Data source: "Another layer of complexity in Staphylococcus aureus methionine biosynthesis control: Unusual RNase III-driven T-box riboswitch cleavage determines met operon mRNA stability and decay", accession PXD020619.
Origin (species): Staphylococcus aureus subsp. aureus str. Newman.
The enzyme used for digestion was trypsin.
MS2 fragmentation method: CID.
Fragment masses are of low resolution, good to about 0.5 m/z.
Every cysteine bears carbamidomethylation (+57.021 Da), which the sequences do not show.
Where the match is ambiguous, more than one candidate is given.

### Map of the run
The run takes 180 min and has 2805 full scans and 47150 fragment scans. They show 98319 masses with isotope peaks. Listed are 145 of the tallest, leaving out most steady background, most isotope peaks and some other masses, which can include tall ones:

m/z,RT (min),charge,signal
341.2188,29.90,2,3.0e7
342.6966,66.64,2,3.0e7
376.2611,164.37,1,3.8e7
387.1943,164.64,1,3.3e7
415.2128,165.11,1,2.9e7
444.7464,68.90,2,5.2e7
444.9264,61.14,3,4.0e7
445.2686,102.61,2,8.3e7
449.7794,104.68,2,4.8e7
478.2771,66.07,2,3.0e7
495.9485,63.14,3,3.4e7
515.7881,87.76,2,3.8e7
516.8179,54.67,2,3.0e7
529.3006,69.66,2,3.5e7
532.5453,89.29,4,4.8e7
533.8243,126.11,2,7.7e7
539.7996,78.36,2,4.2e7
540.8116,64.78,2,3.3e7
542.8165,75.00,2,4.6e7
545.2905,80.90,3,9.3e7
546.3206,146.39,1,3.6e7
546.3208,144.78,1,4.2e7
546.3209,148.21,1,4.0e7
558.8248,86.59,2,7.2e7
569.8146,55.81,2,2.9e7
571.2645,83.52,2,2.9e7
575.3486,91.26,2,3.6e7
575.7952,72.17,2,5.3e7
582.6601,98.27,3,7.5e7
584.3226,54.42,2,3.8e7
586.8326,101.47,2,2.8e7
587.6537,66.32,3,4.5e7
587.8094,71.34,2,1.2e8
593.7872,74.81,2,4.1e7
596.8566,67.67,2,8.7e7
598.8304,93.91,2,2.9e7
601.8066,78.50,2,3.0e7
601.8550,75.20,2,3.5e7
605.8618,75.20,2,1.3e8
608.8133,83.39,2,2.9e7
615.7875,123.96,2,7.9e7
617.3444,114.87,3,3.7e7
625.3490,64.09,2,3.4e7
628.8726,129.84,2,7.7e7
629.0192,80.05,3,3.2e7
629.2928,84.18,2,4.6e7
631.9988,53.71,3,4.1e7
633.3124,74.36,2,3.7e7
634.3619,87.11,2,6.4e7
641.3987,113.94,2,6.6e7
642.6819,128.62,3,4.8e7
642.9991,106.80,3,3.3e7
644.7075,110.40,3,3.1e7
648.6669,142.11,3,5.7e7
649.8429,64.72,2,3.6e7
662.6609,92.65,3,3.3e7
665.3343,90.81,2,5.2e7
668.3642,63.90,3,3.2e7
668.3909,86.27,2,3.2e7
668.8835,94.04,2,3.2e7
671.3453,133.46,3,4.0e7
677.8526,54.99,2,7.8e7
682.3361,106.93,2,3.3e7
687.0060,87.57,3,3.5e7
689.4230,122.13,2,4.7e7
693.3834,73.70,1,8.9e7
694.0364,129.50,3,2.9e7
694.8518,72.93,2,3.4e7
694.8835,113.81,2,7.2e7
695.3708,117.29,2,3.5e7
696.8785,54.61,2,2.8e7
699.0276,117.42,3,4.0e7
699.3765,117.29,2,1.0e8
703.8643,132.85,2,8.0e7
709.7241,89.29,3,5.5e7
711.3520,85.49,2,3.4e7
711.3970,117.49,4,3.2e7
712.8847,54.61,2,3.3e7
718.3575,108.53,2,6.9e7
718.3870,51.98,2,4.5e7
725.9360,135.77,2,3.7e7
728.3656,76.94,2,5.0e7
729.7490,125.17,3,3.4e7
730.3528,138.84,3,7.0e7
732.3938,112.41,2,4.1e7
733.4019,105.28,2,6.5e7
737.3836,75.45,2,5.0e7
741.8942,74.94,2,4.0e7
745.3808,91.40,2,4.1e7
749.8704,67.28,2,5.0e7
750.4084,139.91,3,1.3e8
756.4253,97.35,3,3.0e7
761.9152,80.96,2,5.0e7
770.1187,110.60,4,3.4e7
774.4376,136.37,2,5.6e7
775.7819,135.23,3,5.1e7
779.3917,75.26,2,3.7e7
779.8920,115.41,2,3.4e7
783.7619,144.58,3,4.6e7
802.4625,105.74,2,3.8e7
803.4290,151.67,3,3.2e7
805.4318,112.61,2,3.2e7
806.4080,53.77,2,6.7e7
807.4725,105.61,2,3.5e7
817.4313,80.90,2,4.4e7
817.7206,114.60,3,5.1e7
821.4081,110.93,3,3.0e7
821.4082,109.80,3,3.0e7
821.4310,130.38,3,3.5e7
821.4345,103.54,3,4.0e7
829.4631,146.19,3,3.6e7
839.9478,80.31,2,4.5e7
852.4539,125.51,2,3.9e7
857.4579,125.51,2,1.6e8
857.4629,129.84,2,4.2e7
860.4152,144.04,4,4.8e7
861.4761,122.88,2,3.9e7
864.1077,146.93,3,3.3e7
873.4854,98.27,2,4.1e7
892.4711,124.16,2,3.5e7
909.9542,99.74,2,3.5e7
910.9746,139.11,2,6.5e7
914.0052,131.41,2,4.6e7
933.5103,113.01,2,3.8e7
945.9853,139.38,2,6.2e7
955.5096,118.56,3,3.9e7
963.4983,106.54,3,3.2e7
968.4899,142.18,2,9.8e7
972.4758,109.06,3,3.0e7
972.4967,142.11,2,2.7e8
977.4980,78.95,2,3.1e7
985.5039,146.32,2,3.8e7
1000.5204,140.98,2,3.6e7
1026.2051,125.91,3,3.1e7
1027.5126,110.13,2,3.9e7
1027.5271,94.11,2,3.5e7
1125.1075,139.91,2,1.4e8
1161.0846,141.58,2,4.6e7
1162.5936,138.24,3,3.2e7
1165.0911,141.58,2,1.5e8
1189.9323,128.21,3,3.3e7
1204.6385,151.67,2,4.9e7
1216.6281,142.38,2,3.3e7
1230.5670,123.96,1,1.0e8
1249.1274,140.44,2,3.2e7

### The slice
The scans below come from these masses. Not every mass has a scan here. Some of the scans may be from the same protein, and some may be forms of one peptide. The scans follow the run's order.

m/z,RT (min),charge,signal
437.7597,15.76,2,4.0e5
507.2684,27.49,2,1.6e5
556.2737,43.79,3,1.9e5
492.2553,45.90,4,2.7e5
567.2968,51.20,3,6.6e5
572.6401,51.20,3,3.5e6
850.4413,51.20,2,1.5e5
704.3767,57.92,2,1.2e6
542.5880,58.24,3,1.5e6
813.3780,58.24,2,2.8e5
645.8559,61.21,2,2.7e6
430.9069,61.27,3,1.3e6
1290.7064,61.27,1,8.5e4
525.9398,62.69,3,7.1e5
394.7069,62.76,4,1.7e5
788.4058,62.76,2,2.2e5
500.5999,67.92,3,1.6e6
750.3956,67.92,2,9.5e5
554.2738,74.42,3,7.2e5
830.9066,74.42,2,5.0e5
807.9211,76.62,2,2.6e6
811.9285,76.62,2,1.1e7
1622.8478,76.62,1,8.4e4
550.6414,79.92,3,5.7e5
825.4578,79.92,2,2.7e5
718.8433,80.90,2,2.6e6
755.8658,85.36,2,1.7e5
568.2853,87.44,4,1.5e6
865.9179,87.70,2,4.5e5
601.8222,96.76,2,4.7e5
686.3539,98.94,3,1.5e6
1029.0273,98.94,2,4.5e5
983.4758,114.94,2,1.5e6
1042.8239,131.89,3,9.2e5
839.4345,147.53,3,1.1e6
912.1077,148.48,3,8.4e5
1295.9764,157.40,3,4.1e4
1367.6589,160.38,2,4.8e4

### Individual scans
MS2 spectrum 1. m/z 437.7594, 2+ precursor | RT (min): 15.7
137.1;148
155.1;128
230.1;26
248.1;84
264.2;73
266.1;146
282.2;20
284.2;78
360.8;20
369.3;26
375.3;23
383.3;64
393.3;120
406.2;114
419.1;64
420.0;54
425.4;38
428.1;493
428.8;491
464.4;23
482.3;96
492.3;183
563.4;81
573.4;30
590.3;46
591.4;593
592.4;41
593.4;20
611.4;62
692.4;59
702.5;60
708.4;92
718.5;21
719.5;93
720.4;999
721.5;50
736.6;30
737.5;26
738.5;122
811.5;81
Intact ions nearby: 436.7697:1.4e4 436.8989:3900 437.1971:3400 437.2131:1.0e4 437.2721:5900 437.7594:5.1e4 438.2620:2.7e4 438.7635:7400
Annotated peaks:
y1	155.1
y2	284.2
y3	383.3
y4	482.3
y5	611.4
y6	708.4
b2	264.2
b3	393.3
b4	492.3
b5	591.4
b6	720.4
y1-H2O	137.1
y2-H2O	266.1
b3-H2O	375.3
b5-H2O	573.4
b6-H2O	702.5
a5	563.4
a6	692.4
precursor-H2O²⁺	428.8
b5 M+1	592.4
b6 M+1	721.5
Rank 1: R(+10.01)PEVVEK(+8.01), 99%
Protein: Transcription elongation factor GreA (greA, A6QHF1)

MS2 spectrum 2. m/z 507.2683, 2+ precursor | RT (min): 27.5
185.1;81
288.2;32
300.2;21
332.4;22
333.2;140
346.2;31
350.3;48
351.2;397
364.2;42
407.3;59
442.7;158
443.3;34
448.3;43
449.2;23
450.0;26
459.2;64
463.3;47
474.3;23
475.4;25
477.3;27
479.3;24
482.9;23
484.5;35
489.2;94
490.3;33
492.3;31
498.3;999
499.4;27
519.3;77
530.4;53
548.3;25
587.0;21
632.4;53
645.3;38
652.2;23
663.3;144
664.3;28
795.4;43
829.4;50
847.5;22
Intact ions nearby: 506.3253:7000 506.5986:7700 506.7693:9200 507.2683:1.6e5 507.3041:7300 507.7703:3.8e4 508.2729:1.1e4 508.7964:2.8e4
Annotated peaks:
y1	185.1
y2	351.2
y6²⁺	407.3
y7²⁺	442.7
b3	364.2
b4	477.3
b5	548.3
b6	663.3
b7	829.4
y2-H2O	333.2
y3-H2O	448.3
y4-H2O	519.3
y5-H2O	632.4
y6-H2O	795.4
b3-H2O	346.2
b4-H2O	459.2
b6-H2O	645.3
precursor-H2O²⁺	498.3
b6 M+1	664.3
Rank 1: EAYLADR(+10.01)R(+10.01), 99%
Protein: 2,3-bisphosphoglycerate-dependent phosphoglycerate mutase (gpmA, A6QJQ5)

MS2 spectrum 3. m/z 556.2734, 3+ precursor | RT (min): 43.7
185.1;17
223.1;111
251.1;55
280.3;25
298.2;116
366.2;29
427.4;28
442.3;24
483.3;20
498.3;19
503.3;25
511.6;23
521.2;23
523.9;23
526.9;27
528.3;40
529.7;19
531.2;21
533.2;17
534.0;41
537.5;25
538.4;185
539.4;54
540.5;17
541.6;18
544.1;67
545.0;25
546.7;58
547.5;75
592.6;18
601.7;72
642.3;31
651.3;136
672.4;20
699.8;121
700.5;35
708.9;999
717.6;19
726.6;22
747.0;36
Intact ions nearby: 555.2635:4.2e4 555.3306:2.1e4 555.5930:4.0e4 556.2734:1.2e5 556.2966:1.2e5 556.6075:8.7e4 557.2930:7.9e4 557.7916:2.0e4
Annotated peaks:
y3	442.3
y5	672.4
y9²⁺	534.0
y11²⁺	651.3
y12²⁺	708.9
b2	251.1
b3	366.2
y12-H2O²⁺	699.8
a2	223.1
Rank 1: SYDVK(+8.01)PPAETEEQR(+10.01), 80%
Protein: 2,3-bisphosphoglycerate-dependent phosphoglycerate mutase (gpmA, A6QJQ5), if the peptide is right

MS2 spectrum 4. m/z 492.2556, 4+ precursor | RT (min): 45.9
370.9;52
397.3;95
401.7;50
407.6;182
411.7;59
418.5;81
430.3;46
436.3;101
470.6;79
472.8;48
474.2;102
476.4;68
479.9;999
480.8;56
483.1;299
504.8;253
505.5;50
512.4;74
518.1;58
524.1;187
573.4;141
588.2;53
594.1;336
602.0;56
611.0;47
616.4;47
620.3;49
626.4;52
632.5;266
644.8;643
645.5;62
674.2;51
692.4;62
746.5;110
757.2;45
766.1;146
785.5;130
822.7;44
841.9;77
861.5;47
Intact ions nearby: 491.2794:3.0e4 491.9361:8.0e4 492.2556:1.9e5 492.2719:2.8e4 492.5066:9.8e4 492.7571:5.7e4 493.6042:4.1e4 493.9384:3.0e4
Annotated peaks:
y3	397.3
y4	512.4
y6	746.5
y7	861.5
y8²⁺	479.9
y13²⁺	766.1
y14²⁺	822.7
y15³⁺	594.1
y16³⁺	632.5
b9²⁺	504.8
b11²⁺	611.0
b12²⁺	692.4
b14²⁺	785.5
b14³⁺	524.1
b15²⁺	841.9
b4-H2O	418.5
b4 or b8²⁺	436.3
Rank 1: ADK(+8.01)LPSK(+8.01)DHPDYADLEK(+8.01), 99%
Protein: Thioredoxin (ACR79_12645, W8UWE2)

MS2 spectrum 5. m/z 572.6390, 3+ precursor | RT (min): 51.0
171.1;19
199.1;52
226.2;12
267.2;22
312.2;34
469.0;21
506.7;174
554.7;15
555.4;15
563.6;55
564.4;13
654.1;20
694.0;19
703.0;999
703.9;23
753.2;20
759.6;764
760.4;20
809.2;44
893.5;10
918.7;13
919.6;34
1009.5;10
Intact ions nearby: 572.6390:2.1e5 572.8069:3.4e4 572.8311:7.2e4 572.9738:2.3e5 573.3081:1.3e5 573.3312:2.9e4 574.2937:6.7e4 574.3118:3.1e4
Annotated peaks:
y12²⁺	703.0
y12³⁺	469.0
y13²⁺	759.6
y13³⁺	506.7
y14²⁺	809.2
b2	199.1
b3	312.2
Rank 1: VVIPEEEETQVK(+8.01)DGK(+8.01), 90%
Protein: Transcription termination/antitermination protein NusG (nusG, P0C1S3)

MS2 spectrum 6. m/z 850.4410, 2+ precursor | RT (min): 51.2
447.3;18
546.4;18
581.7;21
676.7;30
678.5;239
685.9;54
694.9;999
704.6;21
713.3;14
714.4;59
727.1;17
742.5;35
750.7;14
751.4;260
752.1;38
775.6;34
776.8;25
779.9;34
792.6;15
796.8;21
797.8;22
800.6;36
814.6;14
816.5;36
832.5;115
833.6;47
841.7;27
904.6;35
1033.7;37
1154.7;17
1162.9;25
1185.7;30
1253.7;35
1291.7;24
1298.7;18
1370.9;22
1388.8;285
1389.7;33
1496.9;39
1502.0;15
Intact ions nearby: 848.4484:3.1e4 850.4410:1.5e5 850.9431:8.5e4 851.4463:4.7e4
Annotated peaks:
y4	447.3
y5	546.4
y7	775.6
y8	904.6
y9	1033.7
y11	1291.7
y12	1388.8
y12²⁺	694.9
y13²⁺	751.4
b10	1154.7
b11	1253.7
b13	1496.9
y12-H2O	1370.9
y13-H2O²⁺	742.5
precursor-H2O²⁺	841.7
y12 M+1	1389.7
Rank 1: VVIPEEEETQVKDGK, 99%
Protein: Transcription termination/antitermination protein NusG (nusG, P0C1S3)

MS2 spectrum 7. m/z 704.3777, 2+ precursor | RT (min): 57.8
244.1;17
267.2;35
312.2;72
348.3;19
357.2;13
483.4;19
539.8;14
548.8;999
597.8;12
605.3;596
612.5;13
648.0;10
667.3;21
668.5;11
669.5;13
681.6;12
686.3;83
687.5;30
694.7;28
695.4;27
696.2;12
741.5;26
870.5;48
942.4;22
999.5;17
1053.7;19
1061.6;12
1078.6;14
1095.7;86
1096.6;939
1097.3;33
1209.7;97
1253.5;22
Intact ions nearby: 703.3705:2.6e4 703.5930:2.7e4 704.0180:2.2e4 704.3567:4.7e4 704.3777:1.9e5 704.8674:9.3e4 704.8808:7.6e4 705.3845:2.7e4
Relative to scan 5, the neutral mass is about 308.15 Da lighter. The peaks in common include that scan's b3. Shifted by that mass, divided by the ion's charge: scan 5's y12²⁺ to 548.8 (y9²⁺ here), y13²⁺ to 605.3 (y10²⁺ here).
Annotated peaks:
y4	483.4
y5	612.5
y6	741.5
y7	870.5
y9	1096.6
y9²⁺	548.8
y10	1209.7
y10²⁺	605.3
b3	312.2
b6	667.3
y9-H2O	1078.6
precursor-H2O²⁺	695.4
b6 M+1	668.5
Rank 1: VVIPEEEETQVK(+8.01), 99%
Protein: Transcription termination/antitermination protein NusG (nusG, P0C1S3)

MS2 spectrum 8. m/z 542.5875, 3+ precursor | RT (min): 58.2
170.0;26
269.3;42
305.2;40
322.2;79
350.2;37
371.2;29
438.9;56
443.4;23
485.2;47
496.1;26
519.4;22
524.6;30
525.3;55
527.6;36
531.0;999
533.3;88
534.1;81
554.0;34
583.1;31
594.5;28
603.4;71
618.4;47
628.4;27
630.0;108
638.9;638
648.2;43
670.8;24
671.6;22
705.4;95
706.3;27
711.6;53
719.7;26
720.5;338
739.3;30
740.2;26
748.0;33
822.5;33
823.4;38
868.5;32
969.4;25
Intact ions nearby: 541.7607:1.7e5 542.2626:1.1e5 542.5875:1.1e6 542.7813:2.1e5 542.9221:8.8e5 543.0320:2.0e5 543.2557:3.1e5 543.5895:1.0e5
Annotated peaks:
y2	269.3
y5	618.4
y6	705.4
y7	868.5
y8	969.4
y9²⁺	554.0
y10²⁺	603.4
y11²⁺	638.9
y12²⁺	720.5
b2	350.2
b9²⁺	533.3
y11-H2O²⁺	630.0
a2	322.2
y6 M+1	706.3
Rank 1: WYAVHTYSGYENK(+8.01), 99%
Protein: Transcription termination/antitermination protein NusG (nusG, P0C1S3)

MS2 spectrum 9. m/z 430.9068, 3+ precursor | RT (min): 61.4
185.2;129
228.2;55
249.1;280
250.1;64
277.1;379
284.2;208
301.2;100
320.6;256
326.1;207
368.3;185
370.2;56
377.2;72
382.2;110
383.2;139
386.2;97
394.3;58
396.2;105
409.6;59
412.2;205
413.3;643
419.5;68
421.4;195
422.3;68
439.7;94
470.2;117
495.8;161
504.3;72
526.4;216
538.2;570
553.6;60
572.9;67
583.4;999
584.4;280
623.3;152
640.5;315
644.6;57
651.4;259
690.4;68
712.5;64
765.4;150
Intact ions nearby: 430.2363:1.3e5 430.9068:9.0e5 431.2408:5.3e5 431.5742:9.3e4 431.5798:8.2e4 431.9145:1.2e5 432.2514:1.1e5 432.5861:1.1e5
Annotated peaks:
y1	185.2
y2	284.2
y3	413.3
y4	526.4
y5	640.5
y5²⁺	320.6
y6²⁺	377.2
b5	538.2
b6	651.4
b6²⁺	326.1
b7	765.4
b7²⁺	383.2
b8²⁺	439.7
b9²⁺	504.3
y3-NH3	396.2
y6-H2O²⁺	368.3
y5-NH3 or a6	623.3
Rank 1: HISEALNLEVR(+10.01), 99%
Protein: Thioredoxin (ACR79_12645, W8UWE2)

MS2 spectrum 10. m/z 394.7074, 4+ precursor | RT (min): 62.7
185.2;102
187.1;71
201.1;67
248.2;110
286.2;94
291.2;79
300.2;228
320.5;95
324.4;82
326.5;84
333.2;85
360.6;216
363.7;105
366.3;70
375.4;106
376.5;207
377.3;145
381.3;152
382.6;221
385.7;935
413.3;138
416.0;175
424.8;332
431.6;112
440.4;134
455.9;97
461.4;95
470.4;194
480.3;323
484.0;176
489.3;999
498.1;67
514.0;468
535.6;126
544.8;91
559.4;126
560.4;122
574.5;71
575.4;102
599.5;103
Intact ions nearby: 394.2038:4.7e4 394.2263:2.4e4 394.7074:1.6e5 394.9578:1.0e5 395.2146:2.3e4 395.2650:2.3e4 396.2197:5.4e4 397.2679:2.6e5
Annotated peaks:
y1	185.2
y6²⁺	424.8
y7²⁺	489.3
b3	413.3
b4	470.4
b5	599.5
b5²⁺	300.2
b2-H2O	248.2
Rank 1: K(+8.01)EFGEEQVHIWR(+10.01), 98%
Protein: 2,3-bisphosphoglycerate-dependent phosphoglycerate mutase (gpmA, A6QJQ5)

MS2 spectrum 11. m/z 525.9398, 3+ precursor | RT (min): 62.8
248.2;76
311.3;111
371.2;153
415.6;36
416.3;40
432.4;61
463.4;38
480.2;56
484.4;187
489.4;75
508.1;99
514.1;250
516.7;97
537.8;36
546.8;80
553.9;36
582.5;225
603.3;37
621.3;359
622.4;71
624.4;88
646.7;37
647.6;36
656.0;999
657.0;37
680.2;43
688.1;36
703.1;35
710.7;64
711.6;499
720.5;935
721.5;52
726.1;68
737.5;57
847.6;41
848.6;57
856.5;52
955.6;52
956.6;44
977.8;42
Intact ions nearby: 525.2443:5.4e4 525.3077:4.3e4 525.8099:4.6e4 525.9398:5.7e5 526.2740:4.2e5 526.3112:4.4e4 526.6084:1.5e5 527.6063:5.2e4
Annotated peaks:
y2	371.2
y3	484.4
y4	621.3
y4²⁺	311.3
y5	720.5
y6	848.6
y7²⁺	489.4
y8²⁺	553.9
y9²⁺	582.5
y10²⁺	656.0
b7	856.5
b8	955.6
b9²⁺	546.8
y11-H2O²⁺	711.6
b2-H2O	248.2
y4 M+1	622.4
y5 M+1	721.5
Rank 1: K(+8.01)EFGEEQVHIWR(+10.01), 99%
Protein: 2,3-bisphosphoglycerate-dependent phosphoglycerate mutase (gpmA, A6QJQ5)

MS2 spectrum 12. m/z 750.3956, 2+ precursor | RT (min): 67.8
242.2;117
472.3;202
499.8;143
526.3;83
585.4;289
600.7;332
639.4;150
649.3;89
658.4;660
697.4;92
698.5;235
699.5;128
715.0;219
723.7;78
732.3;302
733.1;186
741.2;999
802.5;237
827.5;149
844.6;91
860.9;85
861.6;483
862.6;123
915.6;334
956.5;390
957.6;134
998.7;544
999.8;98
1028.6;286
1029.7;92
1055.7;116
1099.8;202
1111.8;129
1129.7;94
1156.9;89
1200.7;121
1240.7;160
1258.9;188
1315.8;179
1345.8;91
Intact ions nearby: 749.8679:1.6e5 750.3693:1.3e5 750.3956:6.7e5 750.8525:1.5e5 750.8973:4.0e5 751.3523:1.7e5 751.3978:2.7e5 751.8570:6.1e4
Annotated peaks:
y2	242.2
y4	472.3
y5	585.4
y6	698.5
y7	861.6
y8	998.7
y8²⁺	499.8
y9	1099.8
y10	1200.7
y11	1315.8
y11²⁺	658.4
y12²⁺	715.0
b6	639.4
b7	802.5
b8	915.6
b9	1028.6
b10	1129.7
b12	1345.8
y7-NH3	844.6
b10-H2O	1111.8
b11-H2O	1240.7
precursor-H2O²⁺	741.2
y6 M+1	699.5
y7 M+1	862.6
y8 M+1	999.8
b9 M+1	1029.7
Rank 1: ALDTTHYILTESK(+8.01), 99%
Protein: 2,3-bisphosphoglycerate-dependent phosphoglycerate mutase (gpmA, A6QJQ5)

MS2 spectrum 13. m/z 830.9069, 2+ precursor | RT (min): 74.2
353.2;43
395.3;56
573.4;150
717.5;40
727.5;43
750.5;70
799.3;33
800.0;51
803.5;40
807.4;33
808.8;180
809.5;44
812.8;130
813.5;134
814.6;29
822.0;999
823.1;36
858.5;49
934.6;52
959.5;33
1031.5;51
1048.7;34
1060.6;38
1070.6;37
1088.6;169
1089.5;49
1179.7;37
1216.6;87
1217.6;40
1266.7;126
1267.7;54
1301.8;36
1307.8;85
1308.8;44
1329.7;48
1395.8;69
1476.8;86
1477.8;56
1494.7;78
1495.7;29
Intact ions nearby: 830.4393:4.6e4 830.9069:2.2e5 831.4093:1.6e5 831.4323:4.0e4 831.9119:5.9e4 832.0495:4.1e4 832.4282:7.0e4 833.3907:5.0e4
Annotated peaks:
y4	573.4
y6	803.5
y7	934.6
y8	1048.7
y9	1179.7
y10	1266.7
y11	1395.8
y12	1494.7
b3	395.3
b6	727.5
b7	858.5
b8	959.5
b9	1088.6
b10	1216.6
b11	1329.7
b12	1476.8
y8-NH3	1031.5
b9-H2O	1070.6
a9	1060.6
a11	1301.8
precursor-H2O²⁺	822.0
b9 M+1	1089.5
b10 M+1	1217.6
y10 M+1	1267.7
y12 M+1	1495.7
Rank 1: R(+10.01)VESMNMTEQIFR(+10.01), 99%
Protein: Transcription termination/antitermination protein NusG (nusG, P0C1S3)

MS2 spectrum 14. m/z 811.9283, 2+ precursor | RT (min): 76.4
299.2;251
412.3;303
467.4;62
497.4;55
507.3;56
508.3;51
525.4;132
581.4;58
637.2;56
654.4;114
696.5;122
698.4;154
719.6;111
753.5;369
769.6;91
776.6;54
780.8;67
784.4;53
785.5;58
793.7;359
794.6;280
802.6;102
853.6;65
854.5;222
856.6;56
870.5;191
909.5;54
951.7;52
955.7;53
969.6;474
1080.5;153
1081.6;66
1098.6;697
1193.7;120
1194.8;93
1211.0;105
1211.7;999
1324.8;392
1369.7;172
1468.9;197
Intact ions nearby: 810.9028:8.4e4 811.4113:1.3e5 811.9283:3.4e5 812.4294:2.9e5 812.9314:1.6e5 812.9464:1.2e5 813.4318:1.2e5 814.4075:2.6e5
Annotated peaks:
y4	467.4
y5	581.4
y6	696.5
y7	753.5
y8	854.5
y9	969.6
y10	1098.6
y11	1211.7
y12	1324.8
y13²⁺	719.6
b3	299.2
b4	412.3
b5	525.4
b6	654.4
b7	769.6
b8	870.5
b13	1369.7
b14	1468.9
y9-H2O	951.7
y10-H2O	1080.5
y11-H2O	1193.7
b5-H2O	507.3
b8-NH3	853.6
b9-H2O	909.5
a5	497.4
y11-H2O M+1	1194.8
Rank 1: NALIIEDTGDNNVVK(+8.01), 99%
Protein: Transcription elongation factor GreA (greA, A6QHF1)

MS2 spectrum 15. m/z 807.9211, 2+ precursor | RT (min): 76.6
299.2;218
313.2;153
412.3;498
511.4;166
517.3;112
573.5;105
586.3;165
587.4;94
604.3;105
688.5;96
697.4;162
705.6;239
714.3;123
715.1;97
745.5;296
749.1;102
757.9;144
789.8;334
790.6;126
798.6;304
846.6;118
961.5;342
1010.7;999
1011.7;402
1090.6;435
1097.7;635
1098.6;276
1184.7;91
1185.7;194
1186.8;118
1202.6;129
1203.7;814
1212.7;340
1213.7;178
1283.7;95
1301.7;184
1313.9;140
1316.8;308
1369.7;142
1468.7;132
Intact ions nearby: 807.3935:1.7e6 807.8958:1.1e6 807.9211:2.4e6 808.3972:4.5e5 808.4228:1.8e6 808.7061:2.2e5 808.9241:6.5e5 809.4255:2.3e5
Compared with scan 14, this peptide measures about 8.01 Da lighter. The peaks in common include that scan's b3, b4, b13 and b14. Moved by the same mass: that scan's y5 to 573.5, y6 to 688.5, y7 to 745.5, y8 to 846.6, y9 to 961.5.
Annotated peaks:
y5	573.5
y6	688.5
y7	745.5
y8	846.6
y9	961.5
y10	1090.6
y11	1203.7
y12	1316.8
b3	299.2
b4	412.3
b13	1369.7
b14	1468.7
y11-H2O	1185.7
precursor-H2O²⁺	798.6
y11-H2O M+1	1186.8
Rank 1: NALIIEDTGDNNVVK, 99%
Protein: Transcription elongation factor GreA (greA, A6QHF1)

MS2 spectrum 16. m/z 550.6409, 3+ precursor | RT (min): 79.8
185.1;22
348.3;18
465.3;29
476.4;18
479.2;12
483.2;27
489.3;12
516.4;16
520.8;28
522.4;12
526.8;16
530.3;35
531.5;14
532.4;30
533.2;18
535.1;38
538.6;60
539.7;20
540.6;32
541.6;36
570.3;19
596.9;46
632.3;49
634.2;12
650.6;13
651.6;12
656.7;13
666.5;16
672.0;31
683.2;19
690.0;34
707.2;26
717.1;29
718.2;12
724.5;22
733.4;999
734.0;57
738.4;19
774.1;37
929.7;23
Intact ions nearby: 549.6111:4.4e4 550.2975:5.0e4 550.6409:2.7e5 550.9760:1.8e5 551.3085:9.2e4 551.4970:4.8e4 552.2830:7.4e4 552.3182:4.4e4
Annotated peaks:
y9²⁺	540.6
y10²⁺	596.9
y11²⁺	632.3
y12²⁺	690.0
y13²⁺ or b14²⁺	733.4
Rank 1: AISDALQIDSATIR(+10.01)R(+10.01), 99%
Protein: Redox-sensing transcriptional repressor Rex (rex, A6QIP3)

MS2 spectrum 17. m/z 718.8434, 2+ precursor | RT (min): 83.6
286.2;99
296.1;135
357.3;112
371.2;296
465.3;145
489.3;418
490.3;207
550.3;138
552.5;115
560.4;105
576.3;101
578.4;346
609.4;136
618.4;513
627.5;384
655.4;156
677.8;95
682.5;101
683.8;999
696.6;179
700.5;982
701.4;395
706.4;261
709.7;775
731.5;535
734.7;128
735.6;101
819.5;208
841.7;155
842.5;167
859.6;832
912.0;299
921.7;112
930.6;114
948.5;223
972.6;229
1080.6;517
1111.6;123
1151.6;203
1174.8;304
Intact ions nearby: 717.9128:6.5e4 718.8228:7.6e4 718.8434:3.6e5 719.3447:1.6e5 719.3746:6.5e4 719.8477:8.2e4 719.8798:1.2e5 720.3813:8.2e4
Annotated peaks:
y4	489.3
y5	618.4
y6	731.5
y7	859.6
y8	972.6
y10	1174.8
b4	465.3
b5	578.4
b6	706.4
b7	819.5
b8	948.5
b9	1111.6
y6-H2O²⁺	357.3
y7-NH3	842.5
b5-H2O	560.4
b8-H2O	930.6
a5	550.3
precursor-H2O²⁺	709.7
Rank 1: FDSDIQLEYNGK(+8.01), 99%
Protein: Phosphocarrier protein HPr (ptsH, P0A0E3)

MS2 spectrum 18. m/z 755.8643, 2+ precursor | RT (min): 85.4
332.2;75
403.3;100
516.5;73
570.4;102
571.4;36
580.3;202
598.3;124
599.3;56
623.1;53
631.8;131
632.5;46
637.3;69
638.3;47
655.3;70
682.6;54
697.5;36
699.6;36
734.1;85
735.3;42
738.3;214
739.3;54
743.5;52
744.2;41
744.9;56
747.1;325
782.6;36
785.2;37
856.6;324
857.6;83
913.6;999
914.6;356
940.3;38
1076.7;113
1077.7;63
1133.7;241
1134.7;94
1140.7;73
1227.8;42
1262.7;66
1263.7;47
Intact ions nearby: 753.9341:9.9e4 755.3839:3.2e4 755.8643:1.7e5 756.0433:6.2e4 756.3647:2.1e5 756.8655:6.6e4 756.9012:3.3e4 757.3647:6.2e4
Annotated peaks:
y2	332.2
y3	403.3
y4	516.5
y7	856.6
y8	913.6
y9	1076.7
y10	1133.7
y11	1262.7
y11²⁺	631.8
y12²⁺	682.6
b5	598.3
b6	655.3
b5-H2O	580.3
b6-H2O	637.3
a5	570.4
precursor-H2O²⁺	747.1
b5 M+1	599.3
y7 M+1	857.6
y8 M+1	914.6
y9 M+1	1077.7
y10 M+1	1134.7
y11 M+1	1263.7
Rank 1: FTEGYGPNELAFR(+10.01), 99%
Protein: Single-stranded-DNA-specific exonuclease RecJ (recJ, A0A0H3KD50)

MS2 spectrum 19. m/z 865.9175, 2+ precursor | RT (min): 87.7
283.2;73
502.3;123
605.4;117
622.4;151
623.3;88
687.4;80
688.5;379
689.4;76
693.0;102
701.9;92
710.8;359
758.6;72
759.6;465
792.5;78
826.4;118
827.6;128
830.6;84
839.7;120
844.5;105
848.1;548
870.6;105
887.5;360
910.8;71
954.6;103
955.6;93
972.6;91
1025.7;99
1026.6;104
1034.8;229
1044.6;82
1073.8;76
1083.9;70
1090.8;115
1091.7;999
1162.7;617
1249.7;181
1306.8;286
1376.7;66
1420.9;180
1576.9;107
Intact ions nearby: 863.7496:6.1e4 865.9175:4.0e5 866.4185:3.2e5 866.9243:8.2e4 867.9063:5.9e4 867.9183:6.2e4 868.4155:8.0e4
Annotated peaks:
y4	502.3
y6	688.5
y7	759.6
y8	887.5
y9	1034.8
y10	1091.7
y11	1162.7
y12	1249.7
y13	1306.8
y14	1420.9
y14²⁺	710.8
y15²⁺	792.5
b8	844.5
b9	972.6
b13	1376.7
b15	1576.9
y8-NH3	870.6
y10-H2O	1073.8
y14-H2O²⁺	701.9
b6-H2O	622.4
b8-H2O	826.4
b9-H2O	954.6
b10-H2O	1025.7
b10-NH3	1026.6
a2	283.2
y6 M+1	689.4
Rank 1: FYNGSAGFQAGEFTVK(+8.01), 99%
Protein: Uncharacterized protein (NWMN_0272, A0A0H3K6Q0)

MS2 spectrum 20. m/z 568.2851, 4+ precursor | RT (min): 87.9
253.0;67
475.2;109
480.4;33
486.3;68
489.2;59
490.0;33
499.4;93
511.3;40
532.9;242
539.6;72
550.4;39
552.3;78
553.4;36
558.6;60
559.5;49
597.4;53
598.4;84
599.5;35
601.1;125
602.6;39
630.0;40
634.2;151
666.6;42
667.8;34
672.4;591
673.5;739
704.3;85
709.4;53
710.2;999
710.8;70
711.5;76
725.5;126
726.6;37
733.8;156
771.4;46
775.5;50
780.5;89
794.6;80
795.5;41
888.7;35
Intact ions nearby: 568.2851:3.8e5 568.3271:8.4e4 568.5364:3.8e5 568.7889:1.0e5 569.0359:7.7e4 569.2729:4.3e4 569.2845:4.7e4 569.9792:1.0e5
Annotated peaks:
y4	499.4
y5	598.4
y6	711.5
y11²⁺	672.4
y17³⁺	673.5
b2	253.0
b13²⁺	780.5
b12³⁺ or y8²⁺	475.2
y5 M+1	599.5
Rank 1: DHPDYADLEK(+8.01)ETHLVISNR(+10.01), 99%
Protein: Thioredoxin (ACR79_12645, W8UWE2)

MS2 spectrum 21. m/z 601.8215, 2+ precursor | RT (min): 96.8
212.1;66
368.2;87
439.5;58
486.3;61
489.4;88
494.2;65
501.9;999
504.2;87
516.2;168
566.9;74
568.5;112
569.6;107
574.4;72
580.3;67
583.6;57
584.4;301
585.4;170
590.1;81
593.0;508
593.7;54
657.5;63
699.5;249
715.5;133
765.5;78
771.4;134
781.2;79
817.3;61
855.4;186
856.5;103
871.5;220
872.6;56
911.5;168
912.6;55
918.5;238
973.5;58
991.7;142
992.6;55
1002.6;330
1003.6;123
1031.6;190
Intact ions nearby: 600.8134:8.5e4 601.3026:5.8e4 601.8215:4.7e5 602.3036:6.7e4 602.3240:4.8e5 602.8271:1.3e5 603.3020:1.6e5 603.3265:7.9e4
Annotated peaks:
y2	212.1
y4	368.2
y6	568.5
y7	699.5
y9	855.4
y10	1002.6
y10²⁺	501.9
b5	504.2
b10	991.7
b5-H2O	486.3
b8-H2O	817.3
b10-H2O	973.5
precursor-H2O²⁺	593.0
y9 M+1	856.5
b10 M+1	992.6
y10 M+1	1003.6
Rank 1: SIM(+15.99)GVMSLGVGK(+8.01), 95% / SIMGVM(+15.99)SLGVGK(+8.01), 5%
Protein: Phosphocarrier protein HPr (ptsH, P0A0E3)

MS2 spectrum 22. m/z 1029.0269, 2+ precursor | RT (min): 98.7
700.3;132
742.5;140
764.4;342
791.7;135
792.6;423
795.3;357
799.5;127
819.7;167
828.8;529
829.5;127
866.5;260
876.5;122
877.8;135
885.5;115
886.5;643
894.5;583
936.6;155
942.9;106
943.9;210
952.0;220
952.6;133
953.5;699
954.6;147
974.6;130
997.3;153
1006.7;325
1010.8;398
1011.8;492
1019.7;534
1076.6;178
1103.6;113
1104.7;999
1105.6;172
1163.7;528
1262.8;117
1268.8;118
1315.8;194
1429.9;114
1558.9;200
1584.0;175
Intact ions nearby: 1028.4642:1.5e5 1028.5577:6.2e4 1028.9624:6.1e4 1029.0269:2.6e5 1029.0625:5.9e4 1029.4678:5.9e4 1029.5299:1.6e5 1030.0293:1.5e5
Annotated peaks:
y7	742.5
y9	953.5
y11	1163.7
y12	1262.8
y14²⁺	764.4
y15²⁺	828.8
y16²⁺	886.5
y17²⁺	943.9
b8	894.5
b10	1104.7
b12	1315.8
b14	1429.9
b15	1558.9
y9-NH3	936.6
b8-H2O	876.5
b9-NH3	974.6
a8	866.5
a10	1076.6
precursor-H2O²⁺	1019.7
y9 M+1	954.6
b10 M+1	1105.6
Rank 1: GLDDEVR(+10.01)VPLPNGGEMNVK(+8.01), 99%
Protein: Transcription elongation factor GreA (greA, A6QHF1)

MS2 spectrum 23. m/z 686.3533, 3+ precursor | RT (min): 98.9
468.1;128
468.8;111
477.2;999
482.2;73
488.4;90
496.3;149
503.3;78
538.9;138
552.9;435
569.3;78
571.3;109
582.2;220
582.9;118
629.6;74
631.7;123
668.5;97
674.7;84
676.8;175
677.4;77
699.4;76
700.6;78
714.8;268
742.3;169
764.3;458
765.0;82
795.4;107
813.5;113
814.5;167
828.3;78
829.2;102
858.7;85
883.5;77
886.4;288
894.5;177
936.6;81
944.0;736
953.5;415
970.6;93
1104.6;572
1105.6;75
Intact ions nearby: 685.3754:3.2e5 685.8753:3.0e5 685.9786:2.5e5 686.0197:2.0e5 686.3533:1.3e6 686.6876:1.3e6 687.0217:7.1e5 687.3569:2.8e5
Same neutral mass as scan 22, at another charge and at about the same time. Shared peaks include that scan's b8, b10, y7, y9, y14²⁺, y15²⁺, y16²⁺ and y17²⁺.
Annotated peaks:
y7	742.3
y9	953.5
y9²⁺	477.2
y11²⁺	582.2
y12²⁺	631.7
y14²⁺	764.3
y15²⁺	829.2
y16²⁺	886.4
y17²⁺	944.0
b7	795.4
b8	894.5
b9²⁺	496.3
b10	1104.6
b10²⁺	552.9
b10 M+1	1105.6
Rank 1: GLDDEVR(+10.01)VPLPNGGEMNVK(+8.01), 99%
Protein: Transcription elongation factor GreA (greA, A6QHF1)

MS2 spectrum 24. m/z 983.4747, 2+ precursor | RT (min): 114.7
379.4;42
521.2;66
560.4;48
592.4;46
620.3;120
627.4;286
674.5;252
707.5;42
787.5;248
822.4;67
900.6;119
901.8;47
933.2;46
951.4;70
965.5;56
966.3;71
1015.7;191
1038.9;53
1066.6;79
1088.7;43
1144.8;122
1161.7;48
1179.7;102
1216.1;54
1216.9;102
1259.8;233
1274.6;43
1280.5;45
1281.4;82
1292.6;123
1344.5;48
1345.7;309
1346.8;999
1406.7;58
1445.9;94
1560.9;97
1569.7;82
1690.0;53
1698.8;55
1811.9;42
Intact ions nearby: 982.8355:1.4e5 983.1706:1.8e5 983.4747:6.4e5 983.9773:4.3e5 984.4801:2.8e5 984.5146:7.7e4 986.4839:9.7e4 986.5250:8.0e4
Annotated peaks:
y4	560.4
y5	674.5
y6	787.5
y7	900.6
y8	1015.7
y9	1144.8
y10	1259.8
y11	1346.8
y12	1445.9
y13	1560.9
y14	1690.0
b4	521.2
b5	620.3
b6	707.5
b7	822.4
b8	951.4
b9	1066.6
b10	1179.7
b11	1292.6
b12	1406.7
b13	1569.7
b14	1698.8
b15	1811.9
y3-H2O	379.4
b10-H2O	1161.7
b11-H2O	1274.6
a5	592.4
y7 M+1	901.8
Rank 1: YLEDVSDEDIINYEIK(+8.01), 99%
Protein: 2,3-bisphosphoglycerate-dependent phosphoglycerate mutase (gpmA, A6QJQ5)

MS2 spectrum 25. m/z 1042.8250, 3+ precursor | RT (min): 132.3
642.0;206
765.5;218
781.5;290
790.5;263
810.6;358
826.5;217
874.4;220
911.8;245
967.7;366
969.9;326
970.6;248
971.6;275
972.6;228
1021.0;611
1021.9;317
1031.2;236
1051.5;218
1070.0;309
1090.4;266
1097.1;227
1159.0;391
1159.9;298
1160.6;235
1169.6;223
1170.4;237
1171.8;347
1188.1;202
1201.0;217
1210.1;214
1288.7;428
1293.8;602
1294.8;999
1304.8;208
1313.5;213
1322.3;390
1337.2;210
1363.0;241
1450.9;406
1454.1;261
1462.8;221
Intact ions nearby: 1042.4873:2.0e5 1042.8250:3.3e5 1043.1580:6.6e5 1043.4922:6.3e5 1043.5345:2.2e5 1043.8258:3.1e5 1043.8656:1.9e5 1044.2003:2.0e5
Annotated peaks:
y11	1090.4
b7	790.5
b11-H2O	1170.4
y18²⁺ or b17²⁺	969.9
Rank 1: TVTFVELPGDEEESYQIVGSAESDAFNGK(+8.01), 30%
Protein: Transcription elongation factor GreA (greA, A6QHF1), if the peptide is right

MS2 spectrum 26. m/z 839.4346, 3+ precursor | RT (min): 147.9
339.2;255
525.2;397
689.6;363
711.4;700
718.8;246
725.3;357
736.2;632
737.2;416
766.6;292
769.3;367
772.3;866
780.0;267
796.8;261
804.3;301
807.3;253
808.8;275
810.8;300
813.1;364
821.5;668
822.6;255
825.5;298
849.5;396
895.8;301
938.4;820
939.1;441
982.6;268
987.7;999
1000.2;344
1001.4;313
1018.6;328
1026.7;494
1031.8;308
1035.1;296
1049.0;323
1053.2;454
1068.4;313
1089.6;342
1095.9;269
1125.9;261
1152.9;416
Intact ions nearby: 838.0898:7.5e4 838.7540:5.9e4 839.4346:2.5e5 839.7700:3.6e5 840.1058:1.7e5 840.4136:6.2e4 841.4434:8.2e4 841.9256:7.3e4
Annotated peaks:
y3	339.2
y4	525.2
y6	725.3
y8	982.6
y13²⁺	808.8
y15²⁺	938.4
b18²⁺	1089.6
Rank 1: AIPIFVFLNDQFEQETVWGPR(+10.01), 80%
Protein: Thioredoxin (ACR79_12645, W8UWE2), if the peptide is right

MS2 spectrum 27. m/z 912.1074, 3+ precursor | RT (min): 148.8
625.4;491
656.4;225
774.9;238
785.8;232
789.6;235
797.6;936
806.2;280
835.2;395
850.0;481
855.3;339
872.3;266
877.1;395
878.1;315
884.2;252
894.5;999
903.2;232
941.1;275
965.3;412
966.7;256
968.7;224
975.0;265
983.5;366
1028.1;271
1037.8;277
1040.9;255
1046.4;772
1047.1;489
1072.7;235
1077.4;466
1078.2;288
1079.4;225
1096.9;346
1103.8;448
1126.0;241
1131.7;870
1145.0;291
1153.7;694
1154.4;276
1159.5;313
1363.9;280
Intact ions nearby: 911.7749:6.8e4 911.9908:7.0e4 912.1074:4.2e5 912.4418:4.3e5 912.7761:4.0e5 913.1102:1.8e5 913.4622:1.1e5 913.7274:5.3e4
Annotated peaks:
y6	656.4
y9	968.7
y17²⁺	872.3
y19²⁺	965.3
y20²⁺	1046.4
y22²⁺	1153.7
b7	806.2
b17²⁺	884.2
b19²⁺	983.5
Rank 1: DAEITIYADGSDESDAIQAISDVLSK(+8.01), 90%
Protein: Phosphocarrier protein HPr (ptsH, P0A0E3)

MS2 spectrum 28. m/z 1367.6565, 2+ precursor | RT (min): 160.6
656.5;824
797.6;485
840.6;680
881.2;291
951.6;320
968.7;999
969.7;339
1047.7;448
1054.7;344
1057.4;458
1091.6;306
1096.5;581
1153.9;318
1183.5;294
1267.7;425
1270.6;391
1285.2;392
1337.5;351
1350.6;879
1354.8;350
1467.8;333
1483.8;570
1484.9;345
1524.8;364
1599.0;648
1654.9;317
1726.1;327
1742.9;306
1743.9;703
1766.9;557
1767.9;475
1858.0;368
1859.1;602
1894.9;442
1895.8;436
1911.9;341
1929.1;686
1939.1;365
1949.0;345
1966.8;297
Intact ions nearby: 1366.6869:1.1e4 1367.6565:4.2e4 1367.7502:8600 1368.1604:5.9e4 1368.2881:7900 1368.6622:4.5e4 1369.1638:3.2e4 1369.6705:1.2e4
The same neutral mass as scan 27, in a different charge state, but 12 min later. Recurring here: scan 27's y6, y9 and y22²⁺.
Annotated peaks:
y6	656.5
y8	840.6
y9	968.7
y12	1267.7
y13	1354.8
y14	1483.8
y15	1599.0
y17	1742.9
y18	1858.0
y19	1929.1
y22²⁺	1153.9
b14	1467.8
b17	1766.9
b18	1894.9
b19-NH3	1949.0
y9 M+1	969.7
y14 M+1	1484.9
b17 M+1	1767.9
b18 M+1	1895.8
Rank 1: DAEITIYADGSDESDAIQAISDVLSK(+8.01), 90%
Protein: Phosphocarrier protein HPr (ptsH, P0A0E3)

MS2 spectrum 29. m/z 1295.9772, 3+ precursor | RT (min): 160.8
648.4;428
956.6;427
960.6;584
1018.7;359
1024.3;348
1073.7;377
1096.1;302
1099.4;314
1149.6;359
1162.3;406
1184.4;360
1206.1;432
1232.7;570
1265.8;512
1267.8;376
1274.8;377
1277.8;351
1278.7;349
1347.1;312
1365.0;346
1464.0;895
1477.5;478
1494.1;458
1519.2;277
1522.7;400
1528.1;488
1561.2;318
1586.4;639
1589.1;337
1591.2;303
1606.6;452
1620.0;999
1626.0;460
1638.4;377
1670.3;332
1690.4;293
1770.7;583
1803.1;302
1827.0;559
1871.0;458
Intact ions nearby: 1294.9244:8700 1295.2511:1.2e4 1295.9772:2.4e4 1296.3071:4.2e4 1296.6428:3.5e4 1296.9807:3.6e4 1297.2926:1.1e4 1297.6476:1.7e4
Annotated peaks:
y6	648.4
y9	960.6
y10	1073.7
y21²⁺	1099.4
y22²⁺	1149.6
y31²⁺	1591.2
b16	1589.1
b18	1803.1
b29²⁺	1464.0
b30²⁺	1528.1
b32²⁺	1620.0
b35²⁺	1770.7
b36²⁺	1827.0
y23²⁺ or b24²⁺	1206.1
Rank 1: SIMGVMSLGVGKDAEITIYADGSDESDAIQAISDVLSK, 90%
Protein: Phosphocarrier protein HPr (ptsH, P0A0E3)

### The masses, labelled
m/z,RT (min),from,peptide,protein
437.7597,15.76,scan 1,R(+10.01)PEVVEK(+8.01),greA
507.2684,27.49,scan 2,EAYLADR(+10.01)R(+10.01),gpmA
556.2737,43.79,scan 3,SYDVK(+8.01)PPAETEEQR(+10.01) (uncertain),"gpmA, if the peptide is right"
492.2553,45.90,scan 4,ADK(+8.01)LPSK(+8.01)DHPDYADLEK(+8.01),Thioredoxin (W8UWE2)
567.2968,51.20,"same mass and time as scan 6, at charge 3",VVIPEEEETQVKDGK,nusG
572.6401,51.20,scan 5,VVIPEEEETQVK(+8.01)DGK(+8.01),nusG
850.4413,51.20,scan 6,VVIPEEEETQVKDGK,nusG
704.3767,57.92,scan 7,VVIPEEEETQVK(+8.01),nusG
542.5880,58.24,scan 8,WYAVHTYSGYENK(+8.01),nusG
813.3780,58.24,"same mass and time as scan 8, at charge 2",WYAVHTYSGYENK(+8.01),nusG
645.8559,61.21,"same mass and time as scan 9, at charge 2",HISEALNLEVR(+10.01),Thioredoxin (W8UWE2)
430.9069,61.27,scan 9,HISEALNLEVR(+10.01),Thioredoxin (W8UWE2)
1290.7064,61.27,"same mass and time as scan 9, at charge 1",HISEALNLEVR(+10.01),Thioredoxin (W8UWE2)
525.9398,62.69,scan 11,K(+8.01)EFGEEQVHIWR(+10.01),gpmA
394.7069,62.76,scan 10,K(+8.01)EFGEEQVHIWR(+10.01),gpmA
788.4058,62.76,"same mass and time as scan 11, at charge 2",K(+8.01)EFGEEQVHIWR(+10.01),gpmA
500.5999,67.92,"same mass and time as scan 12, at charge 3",ALDTTHYILTESK(+8.01),gpmA
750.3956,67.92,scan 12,ALDTTHYILTESK(+8.01),gpmA
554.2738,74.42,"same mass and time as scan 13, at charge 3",R(+10.01)VESMNMTEQIFR(+10.01),nusG
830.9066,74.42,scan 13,R(+10.01)VESMNMTEQIFR(+10.01),nusG
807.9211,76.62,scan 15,NALIIEDTGDNNVVK,greA
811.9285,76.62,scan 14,NALIIEDTGDNNVVK(+8.01),greA
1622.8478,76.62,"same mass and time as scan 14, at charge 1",NALIIEDTGDNNVVK(+8.01),greA
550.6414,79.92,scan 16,AISDALQIDSATIR(+10.01)R(+10.01),rex
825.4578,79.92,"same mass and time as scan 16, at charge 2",AISDALQIDSATIR(+10.01)R(+10.01),rex
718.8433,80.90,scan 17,FDSDIQLEYNGK(+8.01),ptsH
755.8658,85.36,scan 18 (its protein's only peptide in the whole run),FTEGYGPNELAFR(+10.01),recJ (rests on one peptide)
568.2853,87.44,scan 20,DHPDYADLEK(+8.01)ETHLVISNR(+10.01),Thioredoxin (W8UWE2)
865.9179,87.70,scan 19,FYNGSAGFQAGEFTVK(+8.01),Uncharacterized protein (A0A0H3K6Q0)
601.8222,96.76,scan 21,SIM(+15.99)GVMSLGVGK(+8.01) (site uncertain),ptsH
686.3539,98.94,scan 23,GLDDEVR(+10.01)VPLPNGGEMNVK(+8.01),greA
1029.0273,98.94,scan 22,GLDDEVR(+10.01)VPLPNGGEMNVK(+8.01),greA
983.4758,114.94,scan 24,YLEDVSDEDIINYEIK(+8.01),gpmA
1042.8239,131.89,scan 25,TVTFVELPGDEEESYQIVGSAESDAFNGK(+8.01) (only a guess),"greA, if the peptide is right"
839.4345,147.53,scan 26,AIPIFVFLNDQFEQETVWGPR(+10.01) (uncertain),"Thioredoxin (W8UWE2), if the peptide is right"
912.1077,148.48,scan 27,DAEITIYADGSDESDAIQAISDVLSK(+8.01),ptsH
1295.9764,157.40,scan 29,SIMGVMSLGVGKDAEITIYADGSDESDAIQAISDVLSK,ptsH
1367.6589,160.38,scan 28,DAEITIYADGSDESDAIQAISDVLSK(+8.01),ptsH

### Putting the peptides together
- Scans 1, 14, 15, 22 and 23: 3 peptides of Transcription elongation factor GreA (greA, A6QHF1). These scans cover residues 29-35, 74-88 and 135-153 of its 158 residues. Scan 25 may belong here too.
- Scans 2, 10, 11, 12 and 24: 4 peptides of 2,3-bisphosphoglycerate-dependent phosphoglycerate mutase (gpmA, A6QJQ5). These scans cover residues 61-73, 103-114, 130-137 and 192-207 of its 228 residues. Scan 3 may belong here too.
- Scans 4, 9 and 20: 3 peptides of Thioredoxin (ACR79_12645, W8UWE2). These scans cover residues 75-85 and 140-165 of its 187 residues. Scan 26 may belong here too.
- Scans 5, 6, 7, 8 and 13: 4 peptides of Transcription termination/antitermination protein NusG (nusG, P0C1S3). These scans cover residues 10-22 and 30-57 of its 182 residues.
- Scans 17, 21, 27, 28 and 29: 4 peptides of Phosphocarrier protein HPr (ptsH, P0A0E3). These scans cover residues 29-40 and 46-83 of its 88 residues.